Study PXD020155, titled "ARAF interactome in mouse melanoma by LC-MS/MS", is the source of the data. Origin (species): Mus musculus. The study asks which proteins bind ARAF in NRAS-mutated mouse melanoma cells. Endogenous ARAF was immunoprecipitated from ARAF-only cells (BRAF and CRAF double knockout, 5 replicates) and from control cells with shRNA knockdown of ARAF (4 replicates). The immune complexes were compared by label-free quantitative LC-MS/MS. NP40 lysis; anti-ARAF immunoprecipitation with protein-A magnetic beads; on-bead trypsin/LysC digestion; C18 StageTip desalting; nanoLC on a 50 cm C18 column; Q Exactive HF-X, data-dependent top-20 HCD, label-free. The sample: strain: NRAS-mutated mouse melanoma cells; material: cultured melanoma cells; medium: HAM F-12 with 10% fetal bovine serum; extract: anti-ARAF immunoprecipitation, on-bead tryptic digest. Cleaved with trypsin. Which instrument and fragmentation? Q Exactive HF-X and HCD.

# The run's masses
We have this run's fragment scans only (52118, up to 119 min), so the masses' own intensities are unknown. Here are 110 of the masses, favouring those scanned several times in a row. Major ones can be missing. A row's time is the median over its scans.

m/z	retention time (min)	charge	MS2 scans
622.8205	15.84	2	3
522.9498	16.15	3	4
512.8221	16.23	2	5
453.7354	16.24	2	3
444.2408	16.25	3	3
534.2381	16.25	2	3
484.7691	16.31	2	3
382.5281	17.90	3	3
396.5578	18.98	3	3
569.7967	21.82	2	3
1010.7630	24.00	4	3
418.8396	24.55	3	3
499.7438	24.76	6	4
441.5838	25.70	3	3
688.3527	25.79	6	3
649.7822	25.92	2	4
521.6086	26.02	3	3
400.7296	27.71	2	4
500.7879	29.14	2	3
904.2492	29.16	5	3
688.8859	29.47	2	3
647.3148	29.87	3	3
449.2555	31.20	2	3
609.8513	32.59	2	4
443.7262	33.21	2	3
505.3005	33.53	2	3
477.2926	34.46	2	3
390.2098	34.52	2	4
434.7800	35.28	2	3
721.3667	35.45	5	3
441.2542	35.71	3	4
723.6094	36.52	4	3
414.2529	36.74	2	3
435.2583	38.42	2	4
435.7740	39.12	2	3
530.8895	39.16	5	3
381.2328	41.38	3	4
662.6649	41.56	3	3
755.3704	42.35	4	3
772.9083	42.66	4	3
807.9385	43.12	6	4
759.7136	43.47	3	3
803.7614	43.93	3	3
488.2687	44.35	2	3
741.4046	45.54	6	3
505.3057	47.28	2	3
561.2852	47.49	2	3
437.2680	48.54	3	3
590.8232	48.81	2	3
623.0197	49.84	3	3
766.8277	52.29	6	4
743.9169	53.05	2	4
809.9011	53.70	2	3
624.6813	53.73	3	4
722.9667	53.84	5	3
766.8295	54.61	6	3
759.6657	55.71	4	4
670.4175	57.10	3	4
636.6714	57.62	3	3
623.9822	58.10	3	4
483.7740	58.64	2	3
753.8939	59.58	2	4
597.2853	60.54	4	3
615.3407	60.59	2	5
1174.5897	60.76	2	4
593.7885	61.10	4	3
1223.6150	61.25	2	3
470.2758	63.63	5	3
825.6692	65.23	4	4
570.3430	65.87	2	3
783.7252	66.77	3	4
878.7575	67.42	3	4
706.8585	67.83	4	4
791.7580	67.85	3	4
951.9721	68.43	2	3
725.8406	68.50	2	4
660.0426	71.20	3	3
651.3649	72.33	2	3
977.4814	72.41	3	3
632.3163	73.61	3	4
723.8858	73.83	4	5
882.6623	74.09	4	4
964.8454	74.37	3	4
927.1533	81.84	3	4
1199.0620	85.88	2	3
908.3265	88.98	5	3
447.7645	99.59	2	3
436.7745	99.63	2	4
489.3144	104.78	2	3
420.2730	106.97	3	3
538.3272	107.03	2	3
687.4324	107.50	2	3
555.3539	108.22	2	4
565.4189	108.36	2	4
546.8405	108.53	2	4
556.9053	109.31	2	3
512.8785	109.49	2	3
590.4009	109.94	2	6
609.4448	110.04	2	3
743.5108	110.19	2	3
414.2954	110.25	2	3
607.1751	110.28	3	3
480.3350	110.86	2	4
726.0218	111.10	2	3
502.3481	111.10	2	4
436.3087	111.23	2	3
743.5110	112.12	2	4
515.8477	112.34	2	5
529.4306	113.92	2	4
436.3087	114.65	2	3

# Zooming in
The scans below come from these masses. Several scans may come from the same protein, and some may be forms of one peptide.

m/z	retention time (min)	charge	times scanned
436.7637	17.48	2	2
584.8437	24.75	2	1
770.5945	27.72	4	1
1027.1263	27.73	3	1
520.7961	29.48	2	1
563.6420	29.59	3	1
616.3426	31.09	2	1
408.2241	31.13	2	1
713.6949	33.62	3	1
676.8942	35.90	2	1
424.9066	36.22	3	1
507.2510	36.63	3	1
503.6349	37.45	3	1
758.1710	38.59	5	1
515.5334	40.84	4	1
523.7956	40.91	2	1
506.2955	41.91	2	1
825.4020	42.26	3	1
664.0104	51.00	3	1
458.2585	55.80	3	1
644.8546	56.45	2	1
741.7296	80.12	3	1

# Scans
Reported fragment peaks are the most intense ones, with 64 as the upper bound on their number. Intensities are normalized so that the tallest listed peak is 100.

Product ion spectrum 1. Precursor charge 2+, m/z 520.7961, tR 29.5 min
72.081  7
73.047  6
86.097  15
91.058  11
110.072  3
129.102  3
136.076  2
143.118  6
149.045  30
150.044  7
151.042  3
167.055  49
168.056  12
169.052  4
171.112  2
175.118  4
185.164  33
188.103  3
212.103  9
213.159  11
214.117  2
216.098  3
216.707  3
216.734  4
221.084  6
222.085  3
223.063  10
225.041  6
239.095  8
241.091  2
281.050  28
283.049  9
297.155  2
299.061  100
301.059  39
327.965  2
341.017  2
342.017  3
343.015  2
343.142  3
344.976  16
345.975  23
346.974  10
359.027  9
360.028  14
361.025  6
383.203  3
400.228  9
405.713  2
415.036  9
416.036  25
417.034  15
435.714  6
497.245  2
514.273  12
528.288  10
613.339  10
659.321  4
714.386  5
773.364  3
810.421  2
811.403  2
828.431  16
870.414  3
Assigned peaks: y1 (175.118), y4 (400.228), y5 (514.273), y6 (613.339), y7 (714.386), y8 (828.431), b2 (213.159), y4-NH3 (383.203), y5-NH3 (497.245), y8-H2O (810.421), y8-NH3 (811.403), y8-H2O++ (405.713), a2 (185.164), imm. V (72.081), imm. L/I (86.097)
Possible identities:
1. LVNTVNPGAR	near certain, 99%

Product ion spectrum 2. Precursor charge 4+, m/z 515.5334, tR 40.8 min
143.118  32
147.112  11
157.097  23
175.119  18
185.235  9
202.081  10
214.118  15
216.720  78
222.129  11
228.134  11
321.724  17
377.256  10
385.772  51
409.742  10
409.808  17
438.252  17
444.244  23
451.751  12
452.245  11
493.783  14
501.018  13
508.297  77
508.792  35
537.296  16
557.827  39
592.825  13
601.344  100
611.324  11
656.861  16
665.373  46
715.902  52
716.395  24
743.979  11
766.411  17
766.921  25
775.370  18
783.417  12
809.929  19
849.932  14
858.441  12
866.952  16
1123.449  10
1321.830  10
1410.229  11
Assigned peaks: y1 (147.112), y7++ (451.751), y8++ (508.297), y9++ (557.827), y10++ (601.344), y11++ (665.373), y12++ (715.902), y13++ (766.411), y14++ (809.929), y15++ (866.952), b2 (157.097), b3 (214.118), b9 (858.441), y10-NH3++ (592.825), y11-NH3++ (656.861), b7-H2O (611.324), internal-NS (202.081), internal-LN (228.134)
Possible identities:
1. GVGLNSTTQSVLSRPMQRK	near certain, 99%

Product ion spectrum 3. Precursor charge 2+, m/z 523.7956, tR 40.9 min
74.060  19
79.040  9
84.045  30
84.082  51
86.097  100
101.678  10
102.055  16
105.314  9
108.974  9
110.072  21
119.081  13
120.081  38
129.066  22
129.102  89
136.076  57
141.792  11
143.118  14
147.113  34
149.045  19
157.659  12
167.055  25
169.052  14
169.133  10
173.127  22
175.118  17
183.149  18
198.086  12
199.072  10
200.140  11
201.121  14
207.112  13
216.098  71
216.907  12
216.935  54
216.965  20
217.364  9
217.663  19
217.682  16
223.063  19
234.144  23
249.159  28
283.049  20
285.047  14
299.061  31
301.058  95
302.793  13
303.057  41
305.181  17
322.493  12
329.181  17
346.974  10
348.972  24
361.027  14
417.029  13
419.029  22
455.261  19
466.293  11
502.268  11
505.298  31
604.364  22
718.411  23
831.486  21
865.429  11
Assigned peaks: y1 (147.113), y2 (234.144), y3 (305.181), y5 (505.298), y6 (604.364), y7 (718.411), y8 (831.486), b2 (216.098), b3 (329.181), y1-H2O (129.102), b2-H2O (198.086), b2-NH3 (199.072), a1 (74.060), imm. K-NH3 (84.082), imm. L/I (86.097)
Possible identities:
1. TNLNVSLASK	near certain, 99%

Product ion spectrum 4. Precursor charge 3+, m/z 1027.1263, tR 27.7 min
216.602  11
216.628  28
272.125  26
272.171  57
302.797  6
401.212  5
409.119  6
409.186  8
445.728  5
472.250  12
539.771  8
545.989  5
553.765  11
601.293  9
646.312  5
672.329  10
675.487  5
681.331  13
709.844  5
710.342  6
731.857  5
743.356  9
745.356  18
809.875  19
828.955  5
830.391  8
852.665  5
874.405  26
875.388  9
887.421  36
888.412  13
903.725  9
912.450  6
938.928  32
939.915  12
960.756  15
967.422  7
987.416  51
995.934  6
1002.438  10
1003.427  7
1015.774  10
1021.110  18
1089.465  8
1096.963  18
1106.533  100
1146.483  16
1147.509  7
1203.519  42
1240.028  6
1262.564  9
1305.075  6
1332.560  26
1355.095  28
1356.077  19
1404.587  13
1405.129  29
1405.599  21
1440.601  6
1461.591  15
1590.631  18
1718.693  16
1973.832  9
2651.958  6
Assigned peaks: y2 (272.171), y3 (401.212), y4 (472.250), y5 (601.293), y6 (672.329), y7 (743.356), y8 (830.391), y9 (887.421), y10 (1002.438), y11 (1089.465), y12 (1146.483), y13 (1203.519), y14 (1332.560), y15 (1461.591), y16 (1590.631), y18 (1718.693), y21 (1973.832), y21++ (987.416), y28++ (1355.095), b3 (272.125), b9 (912.450), b11 (1106.533), b11++ (553.765), b14++ (681.331), b15++ (709.844), b16++ (745.356), b17++ (809.875), b18++ (874.405), b19++ (938.928), b20++ (967.422), b21++ (995.934), b23++ (1096.963), b27++ (1240.028), b30++ (1404.587), parent-H2O+++ (1021.110), b15++ M+1 (710.342)
Possible identities:
1. AEAVGEQARGHPSAGAEEEGGSDGSAAEAEPR	near certain, 99%

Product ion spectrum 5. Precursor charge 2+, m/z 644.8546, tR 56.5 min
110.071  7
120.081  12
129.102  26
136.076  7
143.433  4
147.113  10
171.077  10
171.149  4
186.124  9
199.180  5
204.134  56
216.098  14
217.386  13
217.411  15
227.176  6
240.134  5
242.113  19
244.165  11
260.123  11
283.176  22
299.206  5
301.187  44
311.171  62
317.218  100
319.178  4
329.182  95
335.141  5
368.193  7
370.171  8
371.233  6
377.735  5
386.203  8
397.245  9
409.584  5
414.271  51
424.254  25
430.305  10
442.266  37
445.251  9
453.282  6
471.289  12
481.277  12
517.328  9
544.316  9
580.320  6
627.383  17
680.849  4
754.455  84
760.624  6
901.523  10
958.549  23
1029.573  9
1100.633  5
Assigned peaks: y4 (445.251), y5 (544.316), y7 (754.455), y7++ (377.735), y8 (901.523), y9 (958.549), y10 (1029.573), y11 (1100.633), b3 (260.123), b2-H2O (171.077), b3-H2O (242.113), b5-H2O (370.171), imm. F (120.081)
Possible identities:
1. TSAAGFPLVAAQR	near certain, 99%

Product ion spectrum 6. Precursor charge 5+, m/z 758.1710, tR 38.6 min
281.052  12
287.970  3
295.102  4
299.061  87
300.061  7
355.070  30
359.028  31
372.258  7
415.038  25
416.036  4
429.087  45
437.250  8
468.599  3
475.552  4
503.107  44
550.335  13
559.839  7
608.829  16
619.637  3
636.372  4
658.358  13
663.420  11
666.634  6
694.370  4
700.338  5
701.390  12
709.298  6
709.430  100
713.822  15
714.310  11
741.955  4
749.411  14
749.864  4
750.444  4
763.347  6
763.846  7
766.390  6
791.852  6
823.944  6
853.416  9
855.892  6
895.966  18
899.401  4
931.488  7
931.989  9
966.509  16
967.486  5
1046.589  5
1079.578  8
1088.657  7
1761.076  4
Assigned peaks: y9 (1088.657), y12++ (701.390), y15++ (823.944), y17++ (895.966), y18++ (931.488), b15++ (713.822), b16++ (763.347), b17++ (791.852), b18++ (855.892), b19++ (899.401), b23+++ (714.310), b16++ M+1 (763.846), y18++ M+1 (931.989)
Possible identities:
1. NRGSGFGHNGVDGNGVGQSQAGSGSTPSEPHPVLEKLR	very likely, 90%

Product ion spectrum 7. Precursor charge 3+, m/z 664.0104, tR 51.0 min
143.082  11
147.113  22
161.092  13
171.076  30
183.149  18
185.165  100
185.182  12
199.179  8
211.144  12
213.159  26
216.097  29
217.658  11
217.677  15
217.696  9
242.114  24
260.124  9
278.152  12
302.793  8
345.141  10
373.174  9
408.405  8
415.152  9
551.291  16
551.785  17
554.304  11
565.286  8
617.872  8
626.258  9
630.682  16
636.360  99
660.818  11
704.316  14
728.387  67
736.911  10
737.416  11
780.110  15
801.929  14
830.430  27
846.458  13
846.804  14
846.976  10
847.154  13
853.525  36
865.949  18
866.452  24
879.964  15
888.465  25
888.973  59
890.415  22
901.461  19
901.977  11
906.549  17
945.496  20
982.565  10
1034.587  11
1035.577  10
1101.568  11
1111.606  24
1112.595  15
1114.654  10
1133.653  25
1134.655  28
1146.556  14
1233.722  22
Relative to scan 5, the neutral mass is about 701.31 Da heavier. The peaks in common include that scan's b3. Moved by the same mass, divided by the ion's charge: that scan's y4 to 1146.556 (y11 here), y7++ to 728.387 (y14++ here).
Assigned peaks: y1 (147.113), y2 (278.152), y11 (1146.556), y14++ (728.387), y15++ (801.929), y16++ (830.430), y17++ (865.949), y18++ (901.461), b3 (260.124), b2-H2O (171.076), b3-H2O (242.114), a2 (161.092), y17++ M+1 (866.452)
Possible identities:
1. TSAAGFPLVAAQRNEAGAMK	very likely, 90%

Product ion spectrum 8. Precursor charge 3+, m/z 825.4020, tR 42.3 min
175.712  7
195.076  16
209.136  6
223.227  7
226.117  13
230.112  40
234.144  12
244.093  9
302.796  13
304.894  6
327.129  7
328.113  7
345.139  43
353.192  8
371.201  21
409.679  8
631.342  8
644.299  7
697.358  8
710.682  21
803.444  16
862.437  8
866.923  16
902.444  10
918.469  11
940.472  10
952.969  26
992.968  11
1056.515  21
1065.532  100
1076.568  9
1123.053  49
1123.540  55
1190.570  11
Assigned peaks: y2 (234.144), y3 (371.201), y5 (631.342), y7 (803.444), y8 (918.469), y11 (1190.570), y16++ (866.923), y17++ (902.444), y18++ (952.969), y20++ (1065.532), y20+++ (710.682), y21++ (1123.053), b2 (230.112), b3 (345.139), y3-H2O (353.192), y12-H2O++ (644.299), y20-H2O++ (1056.515), b3-H2O (327.129), b3-NH3 (328.113), internal-PQ (226.117), internal-QD (244.093)
Possible identities:
1. TQDPQTAGRITDSGQDTAFLHSK	very likely, 90%

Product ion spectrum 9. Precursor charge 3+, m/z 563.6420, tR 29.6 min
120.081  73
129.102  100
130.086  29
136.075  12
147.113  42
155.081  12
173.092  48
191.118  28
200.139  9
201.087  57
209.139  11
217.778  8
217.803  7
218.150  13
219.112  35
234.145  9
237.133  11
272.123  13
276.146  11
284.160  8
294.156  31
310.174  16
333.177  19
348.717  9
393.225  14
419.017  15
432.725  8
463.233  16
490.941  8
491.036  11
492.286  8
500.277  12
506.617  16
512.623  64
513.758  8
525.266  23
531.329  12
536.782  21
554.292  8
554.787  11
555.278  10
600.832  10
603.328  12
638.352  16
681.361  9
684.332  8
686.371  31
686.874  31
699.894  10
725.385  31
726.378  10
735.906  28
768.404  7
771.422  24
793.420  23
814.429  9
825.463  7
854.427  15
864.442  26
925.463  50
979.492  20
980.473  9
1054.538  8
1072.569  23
Assigned peaks: y1 (147.113), y2 (310.174), y5 (638.352), y7 (864.442), y7++ (432.725), y11++ (686.371), y12++ (735.906), y12+++ (490.941), y13++ (771.422), b2 (219.112), b7 (825.463), y1-H2O (129.102), y1-NH3 (130.086), y4-NH3 (492.286), b12-H2O++ (681.361), a2 (191.118), internal-PEEAK (555.278), imm. F (120.081), imm. Y (136.075), y11++ M+1 (686.874)
Possible identities:
1. FAVHRITPEEAKYK	near certain, 99%
Apparently also in the isolation window: AEAESLYQSK/2 at m/z 563.27, with b2 (201.087), y2 (234.145), b3 (272.123), y4 (525.266), y6 (725.385), y7 (854.427), y8 (925.463)

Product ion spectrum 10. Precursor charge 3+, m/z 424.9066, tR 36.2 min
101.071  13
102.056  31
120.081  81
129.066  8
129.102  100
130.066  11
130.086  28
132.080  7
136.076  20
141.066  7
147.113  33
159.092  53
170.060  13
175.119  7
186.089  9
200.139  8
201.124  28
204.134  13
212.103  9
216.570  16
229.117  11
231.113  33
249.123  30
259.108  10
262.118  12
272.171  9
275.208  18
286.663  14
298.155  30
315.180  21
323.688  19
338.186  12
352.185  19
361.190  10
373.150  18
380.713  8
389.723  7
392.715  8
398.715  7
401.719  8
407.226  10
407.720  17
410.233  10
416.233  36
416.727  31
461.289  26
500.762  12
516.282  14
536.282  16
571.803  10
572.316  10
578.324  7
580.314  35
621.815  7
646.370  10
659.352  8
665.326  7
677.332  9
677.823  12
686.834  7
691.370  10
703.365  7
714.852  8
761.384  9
Assigned peaks: y1 (175.119), y2 (272.171), y4 (536.282), y5 (665.326), y8++ (516.282), y9++ (580.314), y9-NH3++ (571.803), imm. Q (101.071), imm. E (102.056), imm. Y (136.076)
Possible identities:
1. LQRLPEYTPR	very likely, 90%

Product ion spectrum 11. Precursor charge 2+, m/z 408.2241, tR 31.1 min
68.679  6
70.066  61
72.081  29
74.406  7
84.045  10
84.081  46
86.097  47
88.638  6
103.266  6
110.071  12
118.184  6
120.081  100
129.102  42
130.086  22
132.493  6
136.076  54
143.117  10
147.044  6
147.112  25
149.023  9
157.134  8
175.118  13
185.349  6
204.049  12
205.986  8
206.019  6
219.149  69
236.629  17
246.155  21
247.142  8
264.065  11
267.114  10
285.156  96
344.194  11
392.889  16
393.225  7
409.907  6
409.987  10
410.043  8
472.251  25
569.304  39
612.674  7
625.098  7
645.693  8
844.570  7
Assigned peaks: y1 (175.118), y2 (246.155), y4 (472.251), y4++ (236.629), y5 (569.304), y5++ (285.156), b2 (247.142), b3 (344.194), a2 (219.149), imm. P (70.066), imm. V (72.081), imm. E-H2O (84.045), imm. F (120.081)
Possible identities:
1. FVPPEAR	likely, 65%
2. none of these	long shot, 35%

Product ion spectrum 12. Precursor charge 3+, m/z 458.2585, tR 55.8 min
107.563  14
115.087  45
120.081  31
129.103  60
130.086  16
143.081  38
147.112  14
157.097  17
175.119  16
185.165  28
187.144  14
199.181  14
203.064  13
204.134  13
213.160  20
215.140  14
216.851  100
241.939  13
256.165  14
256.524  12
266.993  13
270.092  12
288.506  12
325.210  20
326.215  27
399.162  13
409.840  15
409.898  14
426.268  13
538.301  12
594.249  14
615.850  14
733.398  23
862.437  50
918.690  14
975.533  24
Assigned peaks: y1 (147.112), y2 (204.134), y6 (733.398), y7 (862.437), y8 (975.533), y11++ (615.850), b2 (143.081), y1-H2O (129.103), y1-NH3 (130.086), a2 (115.087), internal-GVV (256.165)
Possible identities:
1. AAGVVLEMIREGK	near certain, 99%

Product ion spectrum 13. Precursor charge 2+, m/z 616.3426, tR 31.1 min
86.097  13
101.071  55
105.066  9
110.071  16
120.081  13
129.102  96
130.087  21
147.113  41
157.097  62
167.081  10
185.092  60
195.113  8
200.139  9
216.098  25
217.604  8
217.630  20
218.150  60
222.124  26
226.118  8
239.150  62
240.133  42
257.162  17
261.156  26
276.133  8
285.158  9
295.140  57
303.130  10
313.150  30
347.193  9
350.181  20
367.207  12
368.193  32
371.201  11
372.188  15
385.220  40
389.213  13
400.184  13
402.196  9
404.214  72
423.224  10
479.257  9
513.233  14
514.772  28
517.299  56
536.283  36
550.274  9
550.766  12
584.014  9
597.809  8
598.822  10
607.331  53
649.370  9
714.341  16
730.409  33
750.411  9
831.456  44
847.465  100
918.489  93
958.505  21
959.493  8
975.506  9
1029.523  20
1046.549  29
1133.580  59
Assigned peaks: y1 (147.113), y2 (261.156), y3 (389.213), y4 (536.283), y5 (649.370), y6 (750.411), y7 (847.465), b2 (257.162), b3 (385.220), y1-H2O (129.102), y1-NH3 (130.087), y3-H2O (371.201), y3-NH3 (372.188), y8-NH3 (958.505), y8-H2O++ (479.257), b2-H2O (239.150), b2-NH3 (240.133), b3-H2O (367.207), b3-NH3 (368.193), a1 (101.071), parent-H2O++ (607.331), imm. L/I (86.097), imm. F (120.081)
Possible identities:
1. QKQPTIFQNK	near certain, 99%

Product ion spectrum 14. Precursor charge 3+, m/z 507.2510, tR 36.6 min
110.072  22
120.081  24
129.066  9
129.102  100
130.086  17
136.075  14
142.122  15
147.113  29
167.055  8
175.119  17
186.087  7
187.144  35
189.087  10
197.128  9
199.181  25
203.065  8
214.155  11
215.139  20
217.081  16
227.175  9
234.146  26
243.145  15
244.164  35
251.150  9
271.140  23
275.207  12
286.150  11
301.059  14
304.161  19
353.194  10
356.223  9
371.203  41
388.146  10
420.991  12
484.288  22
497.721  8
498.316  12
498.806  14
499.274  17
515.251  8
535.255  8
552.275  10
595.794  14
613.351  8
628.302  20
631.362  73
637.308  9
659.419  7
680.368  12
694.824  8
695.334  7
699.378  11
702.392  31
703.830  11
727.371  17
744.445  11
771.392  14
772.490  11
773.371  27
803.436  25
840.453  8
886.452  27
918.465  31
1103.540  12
Against scan 8, the neutral mass is about 954.45 Da lighter. The peaks in common include scan 8's y2, y3, y7 and y8.
Assigned peaks: y1 (147.113), y2 (234.146), y3 (371.203), y4 (484.288), y5 (631.362), y6 (702.392), y7 (803.436), y8 (918.465), y10 (1103.540), y10++ (552.275), y11++ (595.794), y13++ (703.830), b2 (215.139), y1-H2O (129.102), y1-NH3 (130.086), y3-H2O (353.194), y5-H2O (613.351), y9-NH3++ (515.251), y13-H2O++ (694.824), b2-H2O (197.128), a2 (187.144), internal-GQ (186.087), internal-TD-CO (189.087), internal-DS (203.065), internal-TD (217.081), internal-LH (251.150), internal-DSGQ (388.146), imm. H (110.072), imm. F (120.081)
Possible identities:
1. ITDSGQDTAFLHSK	near certain, 99%

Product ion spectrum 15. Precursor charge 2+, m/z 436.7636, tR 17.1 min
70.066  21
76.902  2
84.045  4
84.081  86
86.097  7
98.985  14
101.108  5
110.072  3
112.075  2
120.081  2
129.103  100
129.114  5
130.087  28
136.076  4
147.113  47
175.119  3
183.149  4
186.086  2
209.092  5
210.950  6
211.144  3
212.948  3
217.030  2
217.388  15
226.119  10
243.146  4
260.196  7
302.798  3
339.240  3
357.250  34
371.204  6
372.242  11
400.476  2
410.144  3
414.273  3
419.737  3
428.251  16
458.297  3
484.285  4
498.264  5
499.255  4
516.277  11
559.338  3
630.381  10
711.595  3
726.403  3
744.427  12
Assigned peaks: y1 (147.113), y2 (260.196), y3 (357.250), y4 (458.297), y5 (559.338), y6 (630.381), y7 (744.427), b2 (243.146), b5 (516.277), b7 (726.403), y1-H2O (129.103), y1-NH3 (130.087), y3-H2O (339.240), b2-NH3 (226.119), b5-H2O (498.264), b5-NH3 (499.255), a1 (101.108), parent-NH3++ (428.251), internal-PL-CO (183.149), internal-NA (186.086), internal-PL (211.144), imm. P (70.066), imm. K-NH3 (84.081), imm. L/I (86.097)
Possible identities:
1. KNATTPLK	near certain, 99%

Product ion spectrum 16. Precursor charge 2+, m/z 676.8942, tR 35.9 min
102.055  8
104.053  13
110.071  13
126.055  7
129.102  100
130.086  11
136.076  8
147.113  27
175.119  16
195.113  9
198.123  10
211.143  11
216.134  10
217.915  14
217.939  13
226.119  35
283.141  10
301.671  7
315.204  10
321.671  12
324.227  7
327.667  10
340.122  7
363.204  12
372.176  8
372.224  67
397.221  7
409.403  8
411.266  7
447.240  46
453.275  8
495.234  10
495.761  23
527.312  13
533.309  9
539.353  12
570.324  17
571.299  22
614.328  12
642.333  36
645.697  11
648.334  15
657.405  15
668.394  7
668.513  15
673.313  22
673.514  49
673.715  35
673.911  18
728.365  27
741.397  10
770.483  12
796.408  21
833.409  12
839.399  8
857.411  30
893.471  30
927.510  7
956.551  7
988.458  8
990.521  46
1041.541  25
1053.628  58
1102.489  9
Assigned peaks: y1 (147.113), y6 (657.405), y7 (770.483), y8 (956.551), y9 (1053.628), y9++ (527.312), b4 (397.221), y1-H2O (129.102), y1-NH3 (130.086), b3-NH3 (283.141)
Possible identities:
1. GNKPWISLPRGK	very likely, 90%
Apparently also in the isolation window: KSPLIESTANMENNQPQK/3 at m/z 677.01, with b2 (216.134), y3 (372.224), b5 (539.353), y5 (614.328), b6 (668.394), y6 (728.365), y7 (857.411), b9 (927.510), y8 (988.458), y9 (1102.489)

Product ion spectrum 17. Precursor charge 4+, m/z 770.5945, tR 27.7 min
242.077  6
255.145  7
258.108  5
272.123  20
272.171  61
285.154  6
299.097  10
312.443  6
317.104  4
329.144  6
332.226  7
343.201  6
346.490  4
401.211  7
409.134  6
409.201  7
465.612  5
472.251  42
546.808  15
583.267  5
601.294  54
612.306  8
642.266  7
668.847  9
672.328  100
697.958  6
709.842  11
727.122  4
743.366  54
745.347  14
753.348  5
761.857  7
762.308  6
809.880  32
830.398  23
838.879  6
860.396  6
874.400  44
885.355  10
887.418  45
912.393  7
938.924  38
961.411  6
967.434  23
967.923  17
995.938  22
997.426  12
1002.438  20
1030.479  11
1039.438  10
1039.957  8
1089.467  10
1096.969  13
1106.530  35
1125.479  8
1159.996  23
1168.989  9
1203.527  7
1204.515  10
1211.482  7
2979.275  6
Same neutral mass as scan 4, in a different charge state and at about the same time. Recurring here: that scan's y5, y6, y7, y8, y9, y10, y11 and y13.
Assigned peaks: y2 (272.171), y3 (401.211), y4 (472.251), y5 (601.294), y6 (672.328), y7 (743.366), y8 (830.398), y9 (887.418), y10 (1002.438), y11 (1089.467), y13 (1203.527), b3 (272.123), b11 (1106.530), b15++ (709.842), b16++ (745.347), b17++ (809.880), b18++ (874.400), b18+++ (583.267), b19++ (938.924), b20++ (967.434), b21++ (995.938), b23++ (1096.969), b24++ (1125.479), b25++ (1168.989), b26++ (1204.515), y2-NH3 (255.145), b25-H2O++ (1159.996), internal-EQ (258.108), internal-EQA (329.144)
Possible identities:
1. AEAVGEQARGHPSAGAEEEGGSDGSAAEAEPR	near certain, 99%

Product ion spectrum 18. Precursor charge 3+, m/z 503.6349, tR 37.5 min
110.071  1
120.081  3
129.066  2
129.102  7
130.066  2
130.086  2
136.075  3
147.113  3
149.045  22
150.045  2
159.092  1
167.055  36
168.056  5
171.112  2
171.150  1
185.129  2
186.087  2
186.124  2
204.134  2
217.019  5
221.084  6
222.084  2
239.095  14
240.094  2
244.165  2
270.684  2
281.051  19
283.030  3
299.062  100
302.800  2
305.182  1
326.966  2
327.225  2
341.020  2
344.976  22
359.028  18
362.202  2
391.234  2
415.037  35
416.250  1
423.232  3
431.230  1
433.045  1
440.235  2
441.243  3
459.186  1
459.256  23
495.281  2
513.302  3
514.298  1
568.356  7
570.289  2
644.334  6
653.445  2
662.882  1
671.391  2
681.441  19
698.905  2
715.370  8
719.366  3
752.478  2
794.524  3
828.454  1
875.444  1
Assigned peaks: y1 (147.113), y2 (204.134), y3 (305.182), y4 (362.202), y5 (459.256), y7 (644.334), y8 (715.370), y9 (828.454), y14++ (662.882), b2 (185.129), b6 (568.356), b7 (681.441), b8 (794.524), y1-H2O (129.102), y1-NH3 (130.086), y2-H2O (186.124), y5-H2O (441.243), y6-NH3 (570.289), a7 (653.445)
Possible identities:
1. IAGRAVLIAGQPGTGK	near certain, 99%

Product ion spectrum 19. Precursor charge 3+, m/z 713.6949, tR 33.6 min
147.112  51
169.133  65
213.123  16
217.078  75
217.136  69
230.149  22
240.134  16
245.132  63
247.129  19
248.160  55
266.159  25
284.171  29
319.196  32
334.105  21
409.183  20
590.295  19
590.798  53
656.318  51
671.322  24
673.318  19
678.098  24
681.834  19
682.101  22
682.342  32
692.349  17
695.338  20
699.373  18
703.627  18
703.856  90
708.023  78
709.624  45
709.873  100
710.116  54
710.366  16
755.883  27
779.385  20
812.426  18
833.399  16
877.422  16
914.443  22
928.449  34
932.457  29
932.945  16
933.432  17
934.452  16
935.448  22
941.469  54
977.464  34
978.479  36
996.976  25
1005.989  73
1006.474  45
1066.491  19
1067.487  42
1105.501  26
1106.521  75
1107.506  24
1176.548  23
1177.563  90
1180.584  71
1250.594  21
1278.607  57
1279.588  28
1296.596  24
Assigned peaks: y1 (147.112), y2 (284.171), y14++ (755.883), y15++ (812.426), y17++ (941.469), y18++ (1005.989), b17++ (928.449), b18++ (996.976), y2-H2O (266.159), y17-H2O++ (932.457), b2-H2O (240.134), a2 (230.149), parent-NH3+++ (708.023)
Possible identities:
1. KEEELQGALARGDDETLHK	very likely, 90%

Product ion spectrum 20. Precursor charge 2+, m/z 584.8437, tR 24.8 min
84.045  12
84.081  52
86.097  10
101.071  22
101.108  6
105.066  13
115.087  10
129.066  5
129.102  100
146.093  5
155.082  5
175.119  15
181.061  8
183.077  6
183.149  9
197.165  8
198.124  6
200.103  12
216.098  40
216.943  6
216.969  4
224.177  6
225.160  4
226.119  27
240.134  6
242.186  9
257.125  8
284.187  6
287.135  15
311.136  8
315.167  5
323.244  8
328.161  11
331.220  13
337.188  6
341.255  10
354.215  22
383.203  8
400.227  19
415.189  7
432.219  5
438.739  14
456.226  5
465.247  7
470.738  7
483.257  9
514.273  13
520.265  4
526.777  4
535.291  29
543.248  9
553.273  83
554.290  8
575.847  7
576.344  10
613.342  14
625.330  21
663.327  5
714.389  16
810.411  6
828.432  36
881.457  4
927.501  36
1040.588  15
Against scan 1, this peptide measures about 128.10 Da heavier. Recurring here: that scan's y1, y4, y5, y6, y7 and y8. Moved by the same mass: scan 1's b2 to 341.255 (b3 here).
Assigned peaks: y1 (175.119), y4 (400.227), y5 (514.273), y6 (613.342), y7 (714.389), y8 (828.432), y9 (927.501), y10 (1040.588), b2 (242.186), b3 (341.255), y4-NH3 (383.203), b2-H2O (224.177), b2-NH3 (225.160), b3-H2O (323.244), a1 (101.108), internal-PGA (226.119), internal-VNT (315.167), imm. K-NH3 (84.081), imm. L/I (86.097)
Possible identities:
1. KLVNTVNPGAR	near certain, 99%

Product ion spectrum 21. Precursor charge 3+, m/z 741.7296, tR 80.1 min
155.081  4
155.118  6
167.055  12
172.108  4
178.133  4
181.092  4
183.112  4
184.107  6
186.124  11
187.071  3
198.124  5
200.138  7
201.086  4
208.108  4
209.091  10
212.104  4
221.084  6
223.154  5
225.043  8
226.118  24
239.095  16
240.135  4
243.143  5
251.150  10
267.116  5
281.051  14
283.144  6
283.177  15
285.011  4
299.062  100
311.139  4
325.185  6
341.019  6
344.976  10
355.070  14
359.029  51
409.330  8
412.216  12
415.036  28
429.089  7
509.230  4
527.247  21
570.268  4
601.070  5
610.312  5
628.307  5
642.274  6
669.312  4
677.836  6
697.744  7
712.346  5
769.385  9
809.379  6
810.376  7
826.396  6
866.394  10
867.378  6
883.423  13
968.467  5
Assigned peaks: no assignments
Possible identities: unassigned

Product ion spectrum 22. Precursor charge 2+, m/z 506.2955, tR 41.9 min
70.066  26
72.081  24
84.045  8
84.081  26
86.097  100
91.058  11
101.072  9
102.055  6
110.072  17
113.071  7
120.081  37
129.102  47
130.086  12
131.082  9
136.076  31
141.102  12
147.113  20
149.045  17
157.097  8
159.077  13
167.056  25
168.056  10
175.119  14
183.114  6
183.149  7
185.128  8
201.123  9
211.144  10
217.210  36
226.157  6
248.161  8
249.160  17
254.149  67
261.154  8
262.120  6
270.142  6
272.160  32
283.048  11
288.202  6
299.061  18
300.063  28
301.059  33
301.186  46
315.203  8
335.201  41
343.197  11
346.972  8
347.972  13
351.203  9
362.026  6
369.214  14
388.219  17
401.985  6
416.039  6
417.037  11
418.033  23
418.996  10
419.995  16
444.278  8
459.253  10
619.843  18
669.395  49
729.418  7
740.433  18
Assigned peaks: y1 (147.113), y3 (301.186), y4 (388.219), y5 (459.253), y7 (669.395), y7++ (335.201), y8 (740.433), b2 (159.077), b3 (272.160), b4 (343.197), y1-H2O (129.102), y1-NH3 (130.086), b3-H2O (254.149), a2 (131.082), a4 (315.203), internal-SL-H2O (183.114), internal-PL-CO (183.149), internal-LA (185.128), internal-SL (201.123), internal-PL (211.144), internal-SLAP (369.214), imm. P (70.066), imm. K-NH3 (84.081), imm. L/I (86.097)
Possible identities:
1. ASLAPLASPGK	near certain, 99%

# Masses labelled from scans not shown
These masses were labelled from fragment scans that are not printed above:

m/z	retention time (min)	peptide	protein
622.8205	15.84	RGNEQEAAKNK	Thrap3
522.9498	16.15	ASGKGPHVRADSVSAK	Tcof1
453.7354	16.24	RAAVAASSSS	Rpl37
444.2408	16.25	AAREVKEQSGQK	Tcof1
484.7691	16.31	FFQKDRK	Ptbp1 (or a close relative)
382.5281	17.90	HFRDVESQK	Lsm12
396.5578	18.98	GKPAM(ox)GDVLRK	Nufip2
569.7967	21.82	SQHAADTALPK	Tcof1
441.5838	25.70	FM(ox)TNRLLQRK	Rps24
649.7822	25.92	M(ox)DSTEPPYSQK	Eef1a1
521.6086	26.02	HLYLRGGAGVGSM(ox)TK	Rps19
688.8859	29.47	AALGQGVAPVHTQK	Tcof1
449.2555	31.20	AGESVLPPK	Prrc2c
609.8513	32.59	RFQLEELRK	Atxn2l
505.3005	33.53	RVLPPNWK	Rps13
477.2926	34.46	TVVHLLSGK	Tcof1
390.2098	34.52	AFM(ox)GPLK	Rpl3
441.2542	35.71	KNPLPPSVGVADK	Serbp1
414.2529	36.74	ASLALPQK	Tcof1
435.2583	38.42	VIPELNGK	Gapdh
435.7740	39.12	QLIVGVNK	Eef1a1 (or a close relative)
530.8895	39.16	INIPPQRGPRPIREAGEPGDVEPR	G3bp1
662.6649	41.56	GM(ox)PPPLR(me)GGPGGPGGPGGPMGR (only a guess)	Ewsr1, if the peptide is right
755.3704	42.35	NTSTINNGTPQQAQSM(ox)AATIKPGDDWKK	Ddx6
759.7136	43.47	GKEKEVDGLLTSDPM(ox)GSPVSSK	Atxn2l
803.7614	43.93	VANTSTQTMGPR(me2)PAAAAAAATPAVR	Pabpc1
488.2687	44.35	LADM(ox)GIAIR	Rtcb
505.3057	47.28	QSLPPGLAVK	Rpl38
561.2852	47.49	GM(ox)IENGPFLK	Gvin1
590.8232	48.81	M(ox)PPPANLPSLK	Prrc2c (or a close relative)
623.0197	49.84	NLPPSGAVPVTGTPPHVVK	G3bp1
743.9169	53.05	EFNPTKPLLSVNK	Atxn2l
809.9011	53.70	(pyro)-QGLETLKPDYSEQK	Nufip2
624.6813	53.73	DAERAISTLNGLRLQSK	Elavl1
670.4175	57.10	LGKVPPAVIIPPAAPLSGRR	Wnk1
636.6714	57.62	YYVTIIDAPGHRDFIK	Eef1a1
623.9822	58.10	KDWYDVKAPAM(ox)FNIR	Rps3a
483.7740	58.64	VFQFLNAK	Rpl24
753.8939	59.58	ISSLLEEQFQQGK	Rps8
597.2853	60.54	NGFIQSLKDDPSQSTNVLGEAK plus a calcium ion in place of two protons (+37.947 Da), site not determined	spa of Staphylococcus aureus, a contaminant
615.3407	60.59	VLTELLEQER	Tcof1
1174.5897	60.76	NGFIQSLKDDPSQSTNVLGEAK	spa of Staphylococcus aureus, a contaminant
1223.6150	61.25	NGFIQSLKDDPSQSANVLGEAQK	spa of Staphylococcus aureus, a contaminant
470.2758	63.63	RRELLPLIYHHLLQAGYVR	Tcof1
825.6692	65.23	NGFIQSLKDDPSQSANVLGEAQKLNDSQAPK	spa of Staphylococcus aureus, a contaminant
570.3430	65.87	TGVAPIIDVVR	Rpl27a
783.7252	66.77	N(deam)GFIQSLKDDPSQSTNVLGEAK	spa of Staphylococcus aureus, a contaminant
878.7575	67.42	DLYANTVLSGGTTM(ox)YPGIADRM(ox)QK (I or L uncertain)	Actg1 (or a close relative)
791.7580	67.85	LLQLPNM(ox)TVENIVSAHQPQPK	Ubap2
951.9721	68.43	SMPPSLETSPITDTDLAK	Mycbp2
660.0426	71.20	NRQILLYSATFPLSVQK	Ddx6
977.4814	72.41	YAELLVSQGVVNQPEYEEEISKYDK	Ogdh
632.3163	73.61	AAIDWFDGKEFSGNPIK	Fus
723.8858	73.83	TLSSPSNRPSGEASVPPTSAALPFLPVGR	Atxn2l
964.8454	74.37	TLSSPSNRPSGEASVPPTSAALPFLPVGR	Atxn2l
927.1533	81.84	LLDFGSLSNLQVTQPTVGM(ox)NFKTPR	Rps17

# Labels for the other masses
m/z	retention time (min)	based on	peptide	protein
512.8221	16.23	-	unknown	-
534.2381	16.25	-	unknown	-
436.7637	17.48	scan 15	KNATTPLK	Smn1
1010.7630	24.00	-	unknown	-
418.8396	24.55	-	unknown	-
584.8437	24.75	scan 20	KLVNTVNPGAR	Upf1
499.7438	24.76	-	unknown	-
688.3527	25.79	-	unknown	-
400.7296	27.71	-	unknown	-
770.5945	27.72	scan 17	AEAVGEQARGHPSAGAEEEGGSDGSAAEAEPR	Eif3b
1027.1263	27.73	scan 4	AEAVGEQARGHPSAGAEEEGGSDGSAAEAEPR	Eif3b
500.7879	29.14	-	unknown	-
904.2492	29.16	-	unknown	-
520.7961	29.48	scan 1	LVNTVNPGAR	Upf1
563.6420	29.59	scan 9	FAVHRITPEEAKYK	Rps4x
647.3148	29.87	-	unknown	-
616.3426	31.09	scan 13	QKQPTIFQNK	Rps11
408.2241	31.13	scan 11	FVPPEAR (uncertain)	Lsg1, if the peptide is right
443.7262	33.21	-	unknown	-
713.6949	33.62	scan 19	KEEELQGALARGDDETLHK	Myh10
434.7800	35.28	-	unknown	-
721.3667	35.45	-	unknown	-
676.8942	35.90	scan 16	GNKPWISLPRGK	Rps4x
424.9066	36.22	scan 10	LQRLPEYTPR	Rcc2
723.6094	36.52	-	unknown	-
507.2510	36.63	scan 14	ITDSGQDTAFLHSK	Zc3hav1
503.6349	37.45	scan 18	IAGRAVLIAGQPGTGK	Ruvbl2
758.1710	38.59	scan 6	NRGSGFGHNGVDGNGVGQSQAGSGSTPSEPHPVLEKLR	Ythdf2
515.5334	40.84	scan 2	GVGLNSTTQSVLSRPMQRK	Rc3h1
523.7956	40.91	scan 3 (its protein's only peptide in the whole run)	TNLNVSLASK	Sgo2a (rests on one peptide)
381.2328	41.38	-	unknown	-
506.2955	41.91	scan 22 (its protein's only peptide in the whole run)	ASLAPLASPGK	Rab11fip5 (rests on one peptide)
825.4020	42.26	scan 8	TQDPQTAGRITDSGQDTAFLHSK	Zc3hav1
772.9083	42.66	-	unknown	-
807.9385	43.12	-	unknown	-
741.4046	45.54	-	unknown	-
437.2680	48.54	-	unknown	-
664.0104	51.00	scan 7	TSAAGFPLVAAQRNEAGAMK	Zc3hav1
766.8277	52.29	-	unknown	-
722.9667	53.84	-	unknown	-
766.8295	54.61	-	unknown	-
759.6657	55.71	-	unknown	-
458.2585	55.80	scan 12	AAGVVLEMIREGK	Ruvbl2
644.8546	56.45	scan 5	TSAAGFPLVAAQR	Zc3hav1
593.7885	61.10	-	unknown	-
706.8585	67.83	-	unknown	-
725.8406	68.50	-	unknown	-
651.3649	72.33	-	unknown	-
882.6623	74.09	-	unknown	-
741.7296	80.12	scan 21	unknown	-
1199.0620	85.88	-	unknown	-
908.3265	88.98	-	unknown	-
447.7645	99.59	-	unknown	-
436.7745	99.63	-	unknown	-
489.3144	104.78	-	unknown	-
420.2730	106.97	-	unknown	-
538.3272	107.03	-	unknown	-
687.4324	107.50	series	probably an ethoxylated polymer, one of a series 44.026 Da apart in neutral mass	-
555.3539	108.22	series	probably an ethoxylated polymer, one of a series 44.026 Da apart in neutral mass	-
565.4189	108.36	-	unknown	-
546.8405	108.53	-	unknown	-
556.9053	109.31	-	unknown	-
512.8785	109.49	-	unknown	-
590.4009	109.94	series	probably an ethoxylated polymer, one of a series 44.026 Da apart in neutral mass	-
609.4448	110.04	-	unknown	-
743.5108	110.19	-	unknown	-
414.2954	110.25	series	probably an ethoxylated polymer, one of a series 44.026 Da apart in neutral mass	-
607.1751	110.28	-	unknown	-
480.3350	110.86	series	probably an ethoxylated polymer, one of a series 44.026 Da apart in neutral mass	-
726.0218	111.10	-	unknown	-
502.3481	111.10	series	probably an ethoxylated polymer, one of a series 44.026 Da apart in neutral mass	-
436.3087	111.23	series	probably an ethoxylated polymer, one of a series 44.026 Da apart in neutral mass	-
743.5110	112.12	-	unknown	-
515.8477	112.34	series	probably an ethoxylated polymer, one of a series 44.026 Da apart in neutral mass	-
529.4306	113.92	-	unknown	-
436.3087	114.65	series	probably an ethoxylated polymer, one of a series 44.026 Da apart in neutral mass	-

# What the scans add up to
- Scans 1 and 20: 2 peptides of Regulator of nonsense transcripts 1 (Upf1, Q9EPU0). These scans cover residues 924-934 of its 1124 residues.
- Scans 5, 7, 8 and 14: 4 peptides of Zinc finger CCCH-type antiviral protein 1 (Zc3hav1, Q3UPF5). These scans cover residues 349-368 and 435-457 of its 946 residues.
- Scans 9 and 16: 2 peptides of Small ribosomal subunit protein eS4 (Rps4x, P62702). These scans cover residues 109-122 and 231-242 of its 263 residues.
- Scans 12 and 18: 2 peptides of RuvB-like 2 (Ruvbl2, Q9WTM5). These scans cover residues 55-83 of its 463 residues.